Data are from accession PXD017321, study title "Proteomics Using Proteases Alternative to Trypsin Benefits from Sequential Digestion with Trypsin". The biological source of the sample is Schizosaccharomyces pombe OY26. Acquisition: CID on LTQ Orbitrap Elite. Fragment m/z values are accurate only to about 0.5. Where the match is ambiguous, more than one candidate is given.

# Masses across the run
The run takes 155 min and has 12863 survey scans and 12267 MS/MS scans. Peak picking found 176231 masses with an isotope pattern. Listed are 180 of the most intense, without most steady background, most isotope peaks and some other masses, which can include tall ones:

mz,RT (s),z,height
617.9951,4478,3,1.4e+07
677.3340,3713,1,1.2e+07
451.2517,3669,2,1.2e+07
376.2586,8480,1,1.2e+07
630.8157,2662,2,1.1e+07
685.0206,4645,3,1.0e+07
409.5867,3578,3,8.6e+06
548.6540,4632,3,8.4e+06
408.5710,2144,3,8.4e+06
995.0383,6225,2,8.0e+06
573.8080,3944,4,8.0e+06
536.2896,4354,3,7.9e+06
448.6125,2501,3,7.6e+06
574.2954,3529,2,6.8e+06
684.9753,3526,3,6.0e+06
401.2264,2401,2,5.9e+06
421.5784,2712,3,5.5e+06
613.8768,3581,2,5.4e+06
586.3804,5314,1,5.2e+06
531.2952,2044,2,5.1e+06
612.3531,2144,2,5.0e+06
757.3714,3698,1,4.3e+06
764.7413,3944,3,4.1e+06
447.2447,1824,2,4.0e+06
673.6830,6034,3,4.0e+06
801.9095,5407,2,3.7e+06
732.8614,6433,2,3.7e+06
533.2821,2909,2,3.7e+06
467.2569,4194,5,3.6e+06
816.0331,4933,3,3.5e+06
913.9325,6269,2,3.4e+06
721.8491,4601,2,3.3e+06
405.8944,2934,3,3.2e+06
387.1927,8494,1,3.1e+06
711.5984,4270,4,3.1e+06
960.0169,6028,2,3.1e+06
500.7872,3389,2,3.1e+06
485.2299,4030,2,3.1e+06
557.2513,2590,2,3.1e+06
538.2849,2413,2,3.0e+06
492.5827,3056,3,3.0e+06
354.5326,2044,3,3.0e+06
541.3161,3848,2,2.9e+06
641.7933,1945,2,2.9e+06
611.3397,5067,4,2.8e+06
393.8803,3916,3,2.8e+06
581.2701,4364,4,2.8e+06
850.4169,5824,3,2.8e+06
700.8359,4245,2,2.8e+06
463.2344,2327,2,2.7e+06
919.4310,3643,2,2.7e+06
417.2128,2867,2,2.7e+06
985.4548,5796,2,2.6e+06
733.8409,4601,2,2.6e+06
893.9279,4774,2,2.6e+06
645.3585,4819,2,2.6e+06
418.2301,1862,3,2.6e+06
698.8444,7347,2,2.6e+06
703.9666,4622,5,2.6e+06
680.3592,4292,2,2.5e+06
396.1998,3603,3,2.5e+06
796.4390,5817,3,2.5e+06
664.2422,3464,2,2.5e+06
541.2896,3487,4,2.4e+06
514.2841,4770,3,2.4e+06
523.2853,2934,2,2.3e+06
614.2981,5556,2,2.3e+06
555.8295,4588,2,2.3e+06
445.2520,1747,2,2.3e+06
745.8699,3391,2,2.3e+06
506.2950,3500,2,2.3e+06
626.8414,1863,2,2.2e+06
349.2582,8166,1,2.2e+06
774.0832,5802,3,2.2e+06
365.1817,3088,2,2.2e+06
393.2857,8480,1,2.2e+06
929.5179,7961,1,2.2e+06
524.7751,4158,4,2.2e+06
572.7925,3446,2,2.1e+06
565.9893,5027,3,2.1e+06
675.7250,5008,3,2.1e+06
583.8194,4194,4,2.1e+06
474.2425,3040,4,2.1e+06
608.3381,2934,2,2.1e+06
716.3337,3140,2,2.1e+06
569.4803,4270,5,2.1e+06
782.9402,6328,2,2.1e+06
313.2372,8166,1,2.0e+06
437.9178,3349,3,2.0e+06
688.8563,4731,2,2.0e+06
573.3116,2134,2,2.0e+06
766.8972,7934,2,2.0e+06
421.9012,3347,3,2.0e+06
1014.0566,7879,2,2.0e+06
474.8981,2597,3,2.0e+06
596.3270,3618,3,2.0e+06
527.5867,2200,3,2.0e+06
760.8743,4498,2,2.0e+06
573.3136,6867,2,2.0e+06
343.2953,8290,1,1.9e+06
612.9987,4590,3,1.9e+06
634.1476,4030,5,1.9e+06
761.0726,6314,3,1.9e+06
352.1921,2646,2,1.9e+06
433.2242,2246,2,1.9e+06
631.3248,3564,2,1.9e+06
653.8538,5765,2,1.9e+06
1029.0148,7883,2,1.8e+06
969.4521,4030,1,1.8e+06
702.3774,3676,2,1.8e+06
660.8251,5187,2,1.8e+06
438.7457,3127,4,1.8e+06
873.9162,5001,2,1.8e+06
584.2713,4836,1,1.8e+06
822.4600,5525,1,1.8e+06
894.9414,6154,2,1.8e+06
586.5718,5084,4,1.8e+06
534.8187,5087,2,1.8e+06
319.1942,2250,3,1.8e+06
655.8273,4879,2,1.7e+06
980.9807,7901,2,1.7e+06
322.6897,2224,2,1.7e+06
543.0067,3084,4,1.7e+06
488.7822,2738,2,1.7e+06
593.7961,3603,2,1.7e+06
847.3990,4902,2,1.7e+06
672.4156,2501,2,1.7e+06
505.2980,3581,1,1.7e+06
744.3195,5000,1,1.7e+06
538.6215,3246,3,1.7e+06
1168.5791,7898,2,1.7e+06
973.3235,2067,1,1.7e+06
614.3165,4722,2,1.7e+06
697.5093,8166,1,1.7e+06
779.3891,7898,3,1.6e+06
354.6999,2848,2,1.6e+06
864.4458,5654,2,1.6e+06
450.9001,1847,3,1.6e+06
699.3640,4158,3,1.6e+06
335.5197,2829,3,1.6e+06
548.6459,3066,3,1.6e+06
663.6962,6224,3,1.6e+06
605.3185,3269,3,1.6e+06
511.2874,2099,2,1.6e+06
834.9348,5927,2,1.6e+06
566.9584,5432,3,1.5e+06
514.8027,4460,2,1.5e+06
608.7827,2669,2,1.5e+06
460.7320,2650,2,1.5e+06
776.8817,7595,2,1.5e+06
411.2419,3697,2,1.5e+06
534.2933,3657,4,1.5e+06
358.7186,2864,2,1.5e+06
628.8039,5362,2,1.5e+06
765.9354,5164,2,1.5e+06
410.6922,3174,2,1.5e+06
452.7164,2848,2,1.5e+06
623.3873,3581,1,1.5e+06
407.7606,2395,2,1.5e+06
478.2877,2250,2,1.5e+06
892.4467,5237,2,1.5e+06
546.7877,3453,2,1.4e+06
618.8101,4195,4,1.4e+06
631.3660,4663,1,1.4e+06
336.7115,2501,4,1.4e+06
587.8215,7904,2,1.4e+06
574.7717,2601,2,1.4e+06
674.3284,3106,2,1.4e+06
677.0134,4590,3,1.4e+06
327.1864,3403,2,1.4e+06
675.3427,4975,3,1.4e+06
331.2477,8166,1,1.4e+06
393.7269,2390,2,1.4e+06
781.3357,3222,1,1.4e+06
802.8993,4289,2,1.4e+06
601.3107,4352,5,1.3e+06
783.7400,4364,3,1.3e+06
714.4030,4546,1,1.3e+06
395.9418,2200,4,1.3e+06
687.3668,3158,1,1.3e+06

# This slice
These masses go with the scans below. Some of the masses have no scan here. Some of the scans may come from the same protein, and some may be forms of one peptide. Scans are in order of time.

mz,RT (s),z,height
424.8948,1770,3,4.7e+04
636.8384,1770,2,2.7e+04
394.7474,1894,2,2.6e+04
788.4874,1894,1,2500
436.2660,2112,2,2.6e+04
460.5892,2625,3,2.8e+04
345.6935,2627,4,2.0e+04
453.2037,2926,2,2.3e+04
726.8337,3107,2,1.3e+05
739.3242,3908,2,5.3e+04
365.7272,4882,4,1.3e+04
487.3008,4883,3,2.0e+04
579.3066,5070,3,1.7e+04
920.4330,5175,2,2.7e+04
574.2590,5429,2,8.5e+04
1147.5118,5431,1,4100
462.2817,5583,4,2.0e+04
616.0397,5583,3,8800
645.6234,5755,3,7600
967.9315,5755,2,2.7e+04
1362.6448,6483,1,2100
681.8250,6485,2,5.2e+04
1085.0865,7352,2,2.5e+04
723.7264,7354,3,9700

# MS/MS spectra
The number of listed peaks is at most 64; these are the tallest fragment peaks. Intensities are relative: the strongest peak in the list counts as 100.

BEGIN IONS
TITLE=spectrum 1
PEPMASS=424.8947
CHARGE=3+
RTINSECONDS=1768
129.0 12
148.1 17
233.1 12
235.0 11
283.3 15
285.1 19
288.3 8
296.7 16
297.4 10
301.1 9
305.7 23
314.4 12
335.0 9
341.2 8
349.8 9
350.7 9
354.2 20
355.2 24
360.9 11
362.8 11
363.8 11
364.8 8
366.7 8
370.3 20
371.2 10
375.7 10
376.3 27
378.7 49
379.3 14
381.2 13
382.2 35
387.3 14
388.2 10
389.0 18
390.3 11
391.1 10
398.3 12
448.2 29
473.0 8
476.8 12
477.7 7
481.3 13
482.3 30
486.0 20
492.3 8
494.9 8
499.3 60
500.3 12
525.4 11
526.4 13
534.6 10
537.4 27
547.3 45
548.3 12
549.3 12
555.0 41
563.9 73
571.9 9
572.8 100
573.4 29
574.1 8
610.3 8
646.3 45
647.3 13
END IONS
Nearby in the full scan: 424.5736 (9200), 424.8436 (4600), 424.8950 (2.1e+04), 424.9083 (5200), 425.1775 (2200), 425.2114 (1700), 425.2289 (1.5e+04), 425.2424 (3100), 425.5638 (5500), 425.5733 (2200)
Peak labels: 572.8 [y10++] | 499.3 [b5] | 646.3 [y5] | 547.3 [y4] | 382.2 [y10+++] | 448.2 [y3] | 537.4 [y9++] | 354.2 [b4-NH3] | 285.1 [y2] | 148.1 [y1] | 481.3 [b5-H2O] | 647.3 [y5 isotope] | 314.4 [b6++] | 548.3 [y4 isotope] | 500.3 [b5 isotope] | 494.9 [b9++]
Proposed peptide: KAGNKQVVYHE
Conf.: 99%
Alternatives: -
Source protein: Serine O-succinyltransferase (cys2, Q10341)

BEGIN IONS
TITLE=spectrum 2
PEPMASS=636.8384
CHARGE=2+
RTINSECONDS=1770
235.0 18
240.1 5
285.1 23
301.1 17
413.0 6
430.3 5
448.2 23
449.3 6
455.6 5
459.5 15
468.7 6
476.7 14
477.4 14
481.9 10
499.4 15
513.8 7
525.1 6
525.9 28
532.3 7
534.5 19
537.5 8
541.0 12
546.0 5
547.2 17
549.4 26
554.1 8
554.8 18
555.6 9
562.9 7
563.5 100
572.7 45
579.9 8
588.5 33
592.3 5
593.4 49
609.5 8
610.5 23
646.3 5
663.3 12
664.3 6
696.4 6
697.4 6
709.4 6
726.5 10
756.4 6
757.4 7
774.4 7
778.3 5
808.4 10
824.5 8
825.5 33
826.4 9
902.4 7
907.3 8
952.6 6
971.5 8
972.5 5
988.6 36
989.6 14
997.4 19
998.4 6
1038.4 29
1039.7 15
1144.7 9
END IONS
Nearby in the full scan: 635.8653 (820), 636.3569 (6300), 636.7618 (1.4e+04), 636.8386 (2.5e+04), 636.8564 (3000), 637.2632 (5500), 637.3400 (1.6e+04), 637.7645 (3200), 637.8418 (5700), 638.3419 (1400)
Same neutral mass as scan 1, in a different charge state and at about the same time. The peaks in common include scan 1's b5, y2, y3, y4, y5, y9++ and y10++.
Peak labels: 563.5 [b10++] | 572.7 [y10++] | 988.6 [b9] | 825.5 [b8] | 285.1 [y2] | 448.2 [y3] | 547.2 [y4] | 499.4 [b5] | 989.6 [b9 isotope] | 726.5 [b7] | 808.4 [b8-NH3] | 826.4 [b8 isotope] | 1144.7 [y10] | 537.5 [y9++] | 971.5 [b9-NH3] | 609.5 [b6-H2O] | 757.4 [y6-NH3] | 902.4 [y7] | 774.4 [y6] | 756.4 [y6-H2O] | 449.3 [y3 isotope] | 709.4 [b7-NH3] | 646.3 [y5] | 240.1 [b3-NH3] | 972.5 [b9-NH3 isotope]
Proposed peptide: KAGNKQVVYHE
Conf.: 99%
Alternatives: -
Source protein: Serine O-succinyltransferase (cys2, Q10341)

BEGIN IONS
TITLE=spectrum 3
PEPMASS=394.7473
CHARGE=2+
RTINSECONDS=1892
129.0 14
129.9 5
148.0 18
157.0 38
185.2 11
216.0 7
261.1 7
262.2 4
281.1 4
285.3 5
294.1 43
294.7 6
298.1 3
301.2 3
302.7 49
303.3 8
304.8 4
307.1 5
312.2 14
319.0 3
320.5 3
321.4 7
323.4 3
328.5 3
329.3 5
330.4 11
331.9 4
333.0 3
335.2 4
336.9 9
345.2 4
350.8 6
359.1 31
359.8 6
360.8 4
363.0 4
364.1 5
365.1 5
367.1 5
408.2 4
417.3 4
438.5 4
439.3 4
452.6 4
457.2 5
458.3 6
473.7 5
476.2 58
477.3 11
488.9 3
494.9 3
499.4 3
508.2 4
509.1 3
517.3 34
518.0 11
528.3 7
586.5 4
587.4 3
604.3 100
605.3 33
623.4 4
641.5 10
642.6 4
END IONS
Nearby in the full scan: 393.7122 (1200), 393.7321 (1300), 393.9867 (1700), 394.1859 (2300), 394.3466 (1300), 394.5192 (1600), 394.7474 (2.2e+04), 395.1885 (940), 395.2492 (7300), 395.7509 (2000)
Peak labels: 604.3 [y5] | 476.2 [y4] | 302.7 [y5++] | 157.0 [a2] | 605.3 [y5 isotope] | 359.1 [y6++] | 148.0 [y1] | 312.2 [b6-H2O++] | 185.2 [b2] | 477.3 [y4 isotope] | 641.5 [b6] | 261.1 [y2] | 528.3 [b5] | 458.3 [y4-H2O] | 623.4 [b6-H2O] | 642.6 [b6 isotope]
Proposed peptide: AIKSKLE
Conf.: 90%
Alternatives: -
Source protein: Large ribosomal subunit protein bL12m (mrpl12, Q9USJ9)

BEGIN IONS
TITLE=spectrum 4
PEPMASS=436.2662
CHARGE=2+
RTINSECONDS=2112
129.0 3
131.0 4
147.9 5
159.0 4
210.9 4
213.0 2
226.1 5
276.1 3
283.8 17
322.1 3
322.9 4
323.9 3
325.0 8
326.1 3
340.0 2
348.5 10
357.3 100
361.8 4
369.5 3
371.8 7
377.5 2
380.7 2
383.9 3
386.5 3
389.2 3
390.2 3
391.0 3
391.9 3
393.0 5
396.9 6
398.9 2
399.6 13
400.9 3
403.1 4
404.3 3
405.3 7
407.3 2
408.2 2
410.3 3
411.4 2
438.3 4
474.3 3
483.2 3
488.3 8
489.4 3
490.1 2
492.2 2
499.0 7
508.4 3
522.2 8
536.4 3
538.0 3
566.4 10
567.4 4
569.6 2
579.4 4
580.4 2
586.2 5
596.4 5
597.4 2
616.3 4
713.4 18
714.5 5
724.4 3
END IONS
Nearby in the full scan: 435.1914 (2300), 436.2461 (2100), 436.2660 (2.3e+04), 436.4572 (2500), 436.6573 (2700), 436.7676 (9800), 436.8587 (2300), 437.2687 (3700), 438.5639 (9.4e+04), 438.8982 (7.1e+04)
Peak labels: 357.3 [y6++] | 713.4 [y6] | 348.5 [y6-H2O++] | 488.3 [y4] | 596.4 [b6] | 714.5 [y6 isotope] | 147.9 [y1] | 159.0 [b2] | 616.3 [y5] | 483.2 [b5] | 724.4 [b7] | 276.1 [y2] | 389.2 [y3] | 489.4 [y4 isotope] | 597.4 [b6 isotope]
Proposed peptide: SAPKVLKE
Conf.: 98%
Alternatives: -
Source protein: Large ribosomal subunit protein bL12m (mrpl12, Q9USJ9)

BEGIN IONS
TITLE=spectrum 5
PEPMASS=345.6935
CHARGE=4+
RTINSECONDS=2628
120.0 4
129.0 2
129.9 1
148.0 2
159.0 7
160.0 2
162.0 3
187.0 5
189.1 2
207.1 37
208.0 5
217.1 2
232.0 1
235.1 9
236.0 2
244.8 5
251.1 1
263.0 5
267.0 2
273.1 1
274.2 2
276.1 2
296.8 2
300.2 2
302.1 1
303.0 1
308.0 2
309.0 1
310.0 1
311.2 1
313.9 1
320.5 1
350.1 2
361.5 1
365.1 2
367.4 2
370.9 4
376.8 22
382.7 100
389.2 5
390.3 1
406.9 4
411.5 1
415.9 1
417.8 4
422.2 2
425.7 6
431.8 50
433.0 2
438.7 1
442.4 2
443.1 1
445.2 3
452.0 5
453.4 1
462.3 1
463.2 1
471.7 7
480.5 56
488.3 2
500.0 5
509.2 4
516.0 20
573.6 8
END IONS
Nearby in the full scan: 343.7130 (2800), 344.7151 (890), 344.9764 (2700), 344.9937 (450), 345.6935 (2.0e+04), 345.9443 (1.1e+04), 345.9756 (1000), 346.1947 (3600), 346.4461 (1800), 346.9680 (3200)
Peak labels: 382.7 [b8++ or y11+++] | 480.5 [y9++] | 431.8 [y12+++] | 207.1 [a2] | 376.8 [y11-H2O+++] | 516.0 [y10++] | 235.1 [b2] | 573.6 [y11++] | 452.0 [y8++] | 389.2 [y3] | 120.0 [immonium F] | 488.3 [y4] | 390.3 [y3 isotope]
Proposed peptide: SFDAGSKAKVIKE
Conf.: 98%
Alternatives: -
Source protein: Large ribosomal subunit protein bL12m (mrpl12, Q9USJ9)

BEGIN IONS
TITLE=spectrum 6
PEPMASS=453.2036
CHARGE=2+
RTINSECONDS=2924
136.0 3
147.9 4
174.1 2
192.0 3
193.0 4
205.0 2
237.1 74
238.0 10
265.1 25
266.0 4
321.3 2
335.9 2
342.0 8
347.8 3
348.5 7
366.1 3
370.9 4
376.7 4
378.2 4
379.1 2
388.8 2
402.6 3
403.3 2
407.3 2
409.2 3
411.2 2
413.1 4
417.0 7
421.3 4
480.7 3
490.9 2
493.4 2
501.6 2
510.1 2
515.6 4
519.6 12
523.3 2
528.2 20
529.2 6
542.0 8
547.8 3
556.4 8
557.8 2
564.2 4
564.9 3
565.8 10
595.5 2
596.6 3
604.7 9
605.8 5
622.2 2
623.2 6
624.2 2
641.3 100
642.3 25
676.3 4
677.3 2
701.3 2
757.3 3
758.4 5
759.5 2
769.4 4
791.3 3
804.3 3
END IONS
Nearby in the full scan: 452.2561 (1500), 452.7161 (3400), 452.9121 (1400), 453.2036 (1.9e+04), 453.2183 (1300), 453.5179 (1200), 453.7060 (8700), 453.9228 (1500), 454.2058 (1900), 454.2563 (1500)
Peak labels: 641.3 [y6] | 237.1 [a2] | 642.3 [y6 isotope] | 265.1 [b2] | 528.2 [y5] | 529.2 [y5 isotope] | 623.2 [y6-H2O] | 758.4 [b7] | 413.1 [y4] | 147.9 [y1] | 378.2 [b3] | 804.3 [y7] | 136.0 [immonium Y] | 701.3 [b6] | 759.5 [b7 isotope] | 624.2 [y6-H2O isotope] | 510.1 [y5-H2O] | 205.0 [y2]
Proposed peptide: TYLDHAGE
Conf.: 98%
Alternatives: -
Source protein: Serine O-succinyltransferase (cys2, Q10341)

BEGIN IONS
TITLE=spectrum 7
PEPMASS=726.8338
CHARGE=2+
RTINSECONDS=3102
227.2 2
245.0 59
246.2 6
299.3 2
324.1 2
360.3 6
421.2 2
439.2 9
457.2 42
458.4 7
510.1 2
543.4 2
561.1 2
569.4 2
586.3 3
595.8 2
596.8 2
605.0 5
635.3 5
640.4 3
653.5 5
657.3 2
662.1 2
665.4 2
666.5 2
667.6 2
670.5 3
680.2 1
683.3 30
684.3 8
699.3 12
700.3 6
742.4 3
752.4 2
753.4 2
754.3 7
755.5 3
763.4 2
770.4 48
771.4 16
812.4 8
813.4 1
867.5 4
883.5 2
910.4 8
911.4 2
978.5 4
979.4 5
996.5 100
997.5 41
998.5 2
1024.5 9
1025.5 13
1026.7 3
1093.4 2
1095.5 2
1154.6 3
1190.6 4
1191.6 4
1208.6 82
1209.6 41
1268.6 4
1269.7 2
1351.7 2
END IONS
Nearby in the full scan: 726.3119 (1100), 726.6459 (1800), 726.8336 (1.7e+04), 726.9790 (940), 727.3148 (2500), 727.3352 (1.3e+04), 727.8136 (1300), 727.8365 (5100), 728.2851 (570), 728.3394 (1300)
Peak labels: 996.5 [b9] | 1208.6 [b11] | 245.0 [y2] | 770.4 [b7] | 457.2 [y4] | 997.5 [b9 isotope] | 1209.6 [b11 isotope] | 683.3 [y6] | 771.4 [b7 isotope] | 1025.5 [y9] | 699.3 [b6] | 439.2 [y4-H2O] | 910.4 [y8] | 684.3 [y6 isotope] | 458.4 [y4 isotope] | 754.3 [y7] | 700.3 [b6 isotope] | 360.3 [y3] | 979.4 [b9-NH3] | 1268.6 [y11] | 1191.6 [b11-NH3] | 867.5 [b8] | 1190.6 [b11-H2O] | 978.5 [b9-H2O] | 742.4 [a7] | 1026.7 [y9 isotope] | 586.3 [y5] | 670.5 [y12++] | 1154.6 [y10] | 227.2 [y2-H2O] | 911.4 [y8 isotope] | 543.4 [b5] | 752.4 [b7-H2O] | 665.4 [y6-H2O] | 1269.7 [y11 isotope]
Proposed peptide: IANEDRAPEPDPE
Conf.: 99%
Alternatives: -
Source protein: Serine O-succinyltransferase (cys2, Q10341)

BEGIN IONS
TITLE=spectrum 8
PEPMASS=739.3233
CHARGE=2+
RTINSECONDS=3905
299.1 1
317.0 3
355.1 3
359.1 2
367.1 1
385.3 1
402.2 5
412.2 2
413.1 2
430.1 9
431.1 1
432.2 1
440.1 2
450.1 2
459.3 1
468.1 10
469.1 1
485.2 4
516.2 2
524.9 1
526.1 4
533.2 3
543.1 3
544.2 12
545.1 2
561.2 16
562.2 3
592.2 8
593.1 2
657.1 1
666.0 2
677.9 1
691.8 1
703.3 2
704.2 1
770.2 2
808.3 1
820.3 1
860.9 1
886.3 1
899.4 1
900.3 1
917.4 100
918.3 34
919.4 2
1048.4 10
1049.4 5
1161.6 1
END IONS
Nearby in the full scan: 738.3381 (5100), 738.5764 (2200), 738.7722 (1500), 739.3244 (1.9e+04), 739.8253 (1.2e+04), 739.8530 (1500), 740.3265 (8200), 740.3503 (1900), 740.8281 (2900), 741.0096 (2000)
Peak labels: 917.4 [y7] | 918.3 [y7 isotope] | 561.2 [b5] | 544.2 [b5-NH3] | 1048.4 [y8] | 430.1 [b4] | 592.2 [y4] | 1049.4 [y8 isotope] | 402.2 [a4] | 562.2 [b5 isotope] | 543.1 [b5-H2O] | 317.0 [b3] | 533.2 [a5] | 545.1 [b5-NH3 isotope] | 593.1 [y4 isotope] | 431.1 [b4 isotope]
Proposed peptide: SDNLMPVEC(cam)QRE
Conf.: 99%
Alternatives: -
Source protein: Serine O-succinyltransferase (cys2, Q10341)

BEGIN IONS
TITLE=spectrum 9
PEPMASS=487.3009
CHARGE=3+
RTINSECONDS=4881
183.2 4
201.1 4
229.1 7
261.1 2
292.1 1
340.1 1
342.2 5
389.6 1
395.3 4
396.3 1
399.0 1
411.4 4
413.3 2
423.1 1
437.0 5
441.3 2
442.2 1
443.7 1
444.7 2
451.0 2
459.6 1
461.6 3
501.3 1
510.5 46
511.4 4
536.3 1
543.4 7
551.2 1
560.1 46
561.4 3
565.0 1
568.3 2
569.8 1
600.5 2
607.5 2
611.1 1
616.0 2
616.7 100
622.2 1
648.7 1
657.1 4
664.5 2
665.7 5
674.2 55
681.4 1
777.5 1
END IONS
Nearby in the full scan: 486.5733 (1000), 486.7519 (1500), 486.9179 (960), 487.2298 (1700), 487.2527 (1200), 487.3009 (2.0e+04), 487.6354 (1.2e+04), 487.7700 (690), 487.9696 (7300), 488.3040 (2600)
Peak labels: 616.7 [y11++] | 674.2 [y12++] | 510.5 [y9++] | 560.1 [y10++] | 229.1 [b2] | 201.1 [a2] | 657.1 [b12++] | 607.5 [y11-H2O++]
Proposed peptide: LDLVGGKLKKFLE
Conf.: 99%
Alternatives: -
Source protein: Serine O-succinyltransferase (cys2, Q10341)

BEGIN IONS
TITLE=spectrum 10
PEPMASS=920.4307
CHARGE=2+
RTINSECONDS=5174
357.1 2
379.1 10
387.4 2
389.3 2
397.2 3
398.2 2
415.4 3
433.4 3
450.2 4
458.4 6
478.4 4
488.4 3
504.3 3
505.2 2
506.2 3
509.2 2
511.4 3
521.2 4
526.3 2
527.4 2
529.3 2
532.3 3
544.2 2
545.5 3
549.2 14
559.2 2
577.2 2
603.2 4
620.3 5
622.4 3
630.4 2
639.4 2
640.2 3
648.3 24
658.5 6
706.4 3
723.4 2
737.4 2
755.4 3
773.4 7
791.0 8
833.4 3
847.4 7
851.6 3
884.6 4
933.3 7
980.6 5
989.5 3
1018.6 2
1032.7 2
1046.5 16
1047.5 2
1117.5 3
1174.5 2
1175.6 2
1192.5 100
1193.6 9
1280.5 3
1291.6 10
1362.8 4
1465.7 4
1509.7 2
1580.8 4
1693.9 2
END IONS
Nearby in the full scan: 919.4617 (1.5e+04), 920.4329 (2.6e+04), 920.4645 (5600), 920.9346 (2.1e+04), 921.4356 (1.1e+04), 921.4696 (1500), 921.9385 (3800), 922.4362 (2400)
Peak labels: no ion series assigned
Proposed peptide: not identified

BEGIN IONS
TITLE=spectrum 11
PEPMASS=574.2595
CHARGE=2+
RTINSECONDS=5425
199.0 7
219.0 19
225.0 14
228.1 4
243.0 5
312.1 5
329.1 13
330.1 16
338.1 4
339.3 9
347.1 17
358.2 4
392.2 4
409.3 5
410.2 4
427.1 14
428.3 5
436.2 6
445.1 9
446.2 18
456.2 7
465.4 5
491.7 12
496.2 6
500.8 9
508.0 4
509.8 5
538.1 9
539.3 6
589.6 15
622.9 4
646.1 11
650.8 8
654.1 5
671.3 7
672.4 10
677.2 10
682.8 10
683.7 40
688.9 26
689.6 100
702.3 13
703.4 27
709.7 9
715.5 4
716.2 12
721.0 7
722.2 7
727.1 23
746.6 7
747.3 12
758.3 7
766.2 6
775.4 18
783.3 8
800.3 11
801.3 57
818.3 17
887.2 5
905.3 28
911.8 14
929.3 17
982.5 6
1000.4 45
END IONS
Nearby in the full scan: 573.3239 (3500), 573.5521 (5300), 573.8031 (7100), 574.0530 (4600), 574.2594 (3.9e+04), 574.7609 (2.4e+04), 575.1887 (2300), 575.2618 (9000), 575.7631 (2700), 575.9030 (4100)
Peak labels: 801.3 [b7] | 1000.4 [b9] | 905.3 [y8] | 219.0 [y2] | 446.2 [y4] | 347.1 [y3] | 818.3 [y7] | 929.3 [b8] | 330.1 [b3] | 225.0 [b2-H2O] | 427.1 [b4-H2O] | 329.1 [y3-H2O] | 702.3 [b6] | 800.3 [y7-H2O] | 445.1 [b4] | 783.3 [b7-H2O] | 982.5 [b9-H2O] | 428.3 [b4-H2O isotope] | 887.2 [y8-H2O] | 312.1 [b3-H2O] | 243.0 [b2]
Proposed peptide: (ac)-SLSDEQVQAE
Conf.: 99%
Alternatives: -
Source protein: V-type proton ATPase subunit E (vma4, O13687)

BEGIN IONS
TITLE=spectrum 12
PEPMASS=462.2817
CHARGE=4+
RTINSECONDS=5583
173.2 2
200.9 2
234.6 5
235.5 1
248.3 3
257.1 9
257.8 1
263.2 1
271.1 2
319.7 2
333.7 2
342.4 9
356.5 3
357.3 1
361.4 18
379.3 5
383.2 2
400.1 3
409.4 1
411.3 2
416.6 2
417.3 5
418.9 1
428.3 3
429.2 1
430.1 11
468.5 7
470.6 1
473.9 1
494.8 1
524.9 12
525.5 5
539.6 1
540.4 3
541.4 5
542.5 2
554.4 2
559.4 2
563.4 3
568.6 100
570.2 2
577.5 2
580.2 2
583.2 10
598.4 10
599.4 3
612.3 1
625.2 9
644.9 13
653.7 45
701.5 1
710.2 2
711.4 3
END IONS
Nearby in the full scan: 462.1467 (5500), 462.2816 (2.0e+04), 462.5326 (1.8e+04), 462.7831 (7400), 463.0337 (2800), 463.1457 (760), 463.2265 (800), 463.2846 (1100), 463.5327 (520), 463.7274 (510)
Peak labels: 568.6 [y10++] | 653.7 [y12++] | 361.4 [y6++] | 524.9 [y9++] | 430.1 [y12-H2O+++] | 598.4 [b6] | 583.2 [y16+++] | 625.2 [y11++] | 468.5 [y8++] | 541.4 [b5] | 428.3 [b4] | 356.5 [b7++] | 711.4 [b7] | 599.4 [b6 isotope] | 563.4 [b11++] | 542.5 [b5 isotope] | 429.2 [b4 isotope]
Proposed peptide: VKSLLGLSLVDAKKFVE
Conf.: 99%
Alternatives: -
Source protein: Large ribosomal subunit protein bL12m (mrpl12, Q9USJ9)

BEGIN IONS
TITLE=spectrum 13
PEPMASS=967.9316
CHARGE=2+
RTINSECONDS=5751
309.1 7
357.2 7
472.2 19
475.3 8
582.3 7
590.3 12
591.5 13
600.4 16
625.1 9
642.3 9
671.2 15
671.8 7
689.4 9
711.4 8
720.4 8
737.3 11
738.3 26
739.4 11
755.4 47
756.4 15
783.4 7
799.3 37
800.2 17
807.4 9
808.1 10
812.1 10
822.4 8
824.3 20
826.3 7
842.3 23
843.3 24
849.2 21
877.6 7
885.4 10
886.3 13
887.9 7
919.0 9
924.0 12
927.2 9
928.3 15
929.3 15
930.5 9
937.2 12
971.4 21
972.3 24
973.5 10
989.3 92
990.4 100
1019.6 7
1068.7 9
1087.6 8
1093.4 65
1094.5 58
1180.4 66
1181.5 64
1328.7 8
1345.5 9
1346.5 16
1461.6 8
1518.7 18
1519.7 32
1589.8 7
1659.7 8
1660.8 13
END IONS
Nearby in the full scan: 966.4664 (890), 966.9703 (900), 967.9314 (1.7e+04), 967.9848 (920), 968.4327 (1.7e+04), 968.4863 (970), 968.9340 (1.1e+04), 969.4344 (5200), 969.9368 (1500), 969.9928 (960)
Peak labels: 989.3 [b9] | 1180.4 [y10] | 1093.4 [y9] | 755.4 [b7] | 738.3 [b7-NH3] | 972.3 [b9-NH3] | 842.3 [b8] | 849.2 [y7] | 971.4 [b9-H2O] | 824.3 [b8-H2O] | 1518.7 [y13] | 929.3 [y8-NH3] | 928.3 [y8-H2O] | 671.2 [y6-H2O] | 756.4 [b7 isotope] | 590.3 [y5] | 737.3 [b7-H2O] | 739.4 [b7-NH3 isotope] | 973.5 [b9-NH3 isotope] | 689.4 [y6] | 1345.5 [b12] | 930.5 [y8-NH3 isotope] | 625.1 [b6-NH3] | 642.3 [b6] | 1659.7 [b15] | 475.3 [y4]
Proposed peptide: QSSNPQLSFPC(cam)VDQAQE
Conf.: 99%
Alternatives: -
Source protein: Serine O-succinyltransferase (cys2, Q10341)

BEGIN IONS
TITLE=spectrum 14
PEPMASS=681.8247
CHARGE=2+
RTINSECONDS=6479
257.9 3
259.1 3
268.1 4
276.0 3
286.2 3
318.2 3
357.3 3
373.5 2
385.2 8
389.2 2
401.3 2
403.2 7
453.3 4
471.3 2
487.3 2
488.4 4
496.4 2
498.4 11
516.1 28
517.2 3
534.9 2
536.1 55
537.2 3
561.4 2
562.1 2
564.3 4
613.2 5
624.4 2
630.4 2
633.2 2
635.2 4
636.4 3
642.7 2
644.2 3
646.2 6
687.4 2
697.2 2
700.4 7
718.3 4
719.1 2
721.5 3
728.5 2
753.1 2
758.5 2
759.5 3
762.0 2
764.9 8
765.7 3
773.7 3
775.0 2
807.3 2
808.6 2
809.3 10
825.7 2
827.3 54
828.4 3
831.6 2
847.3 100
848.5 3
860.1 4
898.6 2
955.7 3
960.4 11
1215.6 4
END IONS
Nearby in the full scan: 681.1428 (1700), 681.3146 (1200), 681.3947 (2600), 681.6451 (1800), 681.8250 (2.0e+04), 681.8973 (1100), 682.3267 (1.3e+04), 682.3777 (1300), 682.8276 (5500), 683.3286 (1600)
Peak labels: 847.3 [y7] | 536.1 [y4] | 827.3 [b8] | 516.1 [b5] | 960.4 [y8] | 809.3 [b8-H2O] | 385.2 [b4-H2O] | 403.2 [b4] | 613.2 [b6] | 1215.6 [b11] | 635.2 [y5] | 537.2 [y4 isotope] | 828.4 [b8 isotope] | 517.2 [b5 isotope] | 848.5 [y7 isotope] | 257.9 [y2-H2O] | 286.2 [b3-H2O]
Proposed peptide: DTSVLPDVPYQE
Conf.: 99%
Alternatives: -
Source protein: Serine O-succinyltransferase (cys2, Q10341)

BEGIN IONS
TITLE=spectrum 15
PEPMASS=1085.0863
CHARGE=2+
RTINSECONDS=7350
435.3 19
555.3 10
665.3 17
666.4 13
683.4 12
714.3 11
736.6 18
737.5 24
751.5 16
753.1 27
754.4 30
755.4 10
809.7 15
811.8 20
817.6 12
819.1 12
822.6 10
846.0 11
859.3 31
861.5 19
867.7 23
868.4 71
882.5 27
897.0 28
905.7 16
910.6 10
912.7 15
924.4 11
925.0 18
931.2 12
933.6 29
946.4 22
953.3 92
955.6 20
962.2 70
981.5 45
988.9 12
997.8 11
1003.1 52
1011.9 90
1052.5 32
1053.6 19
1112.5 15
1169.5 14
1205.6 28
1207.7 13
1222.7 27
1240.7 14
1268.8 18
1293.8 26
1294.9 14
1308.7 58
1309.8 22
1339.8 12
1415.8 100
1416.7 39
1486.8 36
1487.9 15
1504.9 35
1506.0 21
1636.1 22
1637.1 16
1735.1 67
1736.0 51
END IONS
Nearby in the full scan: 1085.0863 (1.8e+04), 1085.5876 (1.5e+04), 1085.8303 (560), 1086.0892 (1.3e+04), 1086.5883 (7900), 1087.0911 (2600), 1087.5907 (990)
Peak labels: 1415.8 [y13] | 962.2 [b19++] | 1735.1 [b17] | 1308.7 [b13] | 1736.0 [b17 isotope] | 1416.7 [y13 isotope] | 1486.8 [y14] | 1504.9 [b15] | 754.4 [b8] | 933.6 [b18++] | 1205.6 [y11] | 753.1 [b15++] | 737.5 [b8-NH3] | 1636.1 [b16] | 1309.8 [b13 isotope] | 1506.0 [b15 isotope] | 435.3 [y4] | 861.5 [y8] | 665.3 [y6] | 1637.1 [b16 isotope] | 1487.9 [y14 isotope] | 1207.7 [b12] | 683.4 [b7] | 755.4 [b8 isotope]
Proposed peptide: TNLIAGLAPLKDTPVMVMGVE
Conf.: 99%
Alternatives: -
Source protein: Serine O-succinyltransferase (cys2, Q10341)

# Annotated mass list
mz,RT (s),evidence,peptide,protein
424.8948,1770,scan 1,KAGNKQVVYHE,cys2
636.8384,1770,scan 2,KAGNKQVVYHE,cys2
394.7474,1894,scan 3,AIKSKLE,mrpl12
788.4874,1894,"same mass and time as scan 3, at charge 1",AIKSKLE,mrpl12
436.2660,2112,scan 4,SAPKVLKE,mrpl12
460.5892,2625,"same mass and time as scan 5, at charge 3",SFDAGSKAKVIKE,mrpl12
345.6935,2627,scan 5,SFDAGSKAKVIKE,mrpl12
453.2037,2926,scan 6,TYLDHAGE,cys2
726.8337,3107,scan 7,IANEDRAPEPDPE,cys2
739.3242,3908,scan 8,SDNLMPVEC(cam)QRE,cys2
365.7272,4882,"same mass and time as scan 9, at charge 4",LDLVGGKLKKFLE,cys2
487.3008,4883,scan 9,LDLVGGKLKKFLE,cys2
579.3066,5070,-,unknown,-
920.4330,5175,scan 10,unknown,-
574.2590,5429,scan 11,(ac)-SLSDEQVQAE,vma4
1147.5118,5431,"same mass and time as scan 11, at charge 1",(ac)-SLSDEQVQAE,vma4
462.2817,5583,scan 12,VKSLLGLSLVDAKKFVE,mrpl12
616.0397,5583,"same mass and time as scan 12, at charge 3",VKSLLGLSLVDAKKFVE,mrpl12
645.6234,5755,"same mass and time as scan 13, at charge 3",QSSNPQLSFPC(cam)VDQAQE,cys2
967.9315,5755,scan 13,QSSNPQLSFPC(cam)VDQAQE,cys2
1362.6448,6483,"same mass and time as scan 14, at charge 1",DTSVLPDVPYQE,cys2
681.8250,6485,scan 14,DTSVLPDVPYQE,cys2
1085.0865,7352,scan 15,TNLIAGLAPLKDTPVMVMGVE,cys2
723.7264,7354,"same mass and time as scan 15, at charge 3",TNLIAGLAPLKDTPVMVMGVE,cys2

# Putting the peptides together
- Scans 1, 2, 6, 7, 8, 9, 13, 14 and 15: 8 peptides of Serine O-succinyltransferase (cys2, Q10341). These scans cover residues 20-36, 328-335, 396-453, 460-470 and 490-502 of its 504 residues.
- Scans 3, 4, 5 and 12: 4 peptides of Large ribosomal subunit protein bL12m (mrpl12, Q9USJ9). These scans cover residues 112-149 and 158-164 of its 173 residues.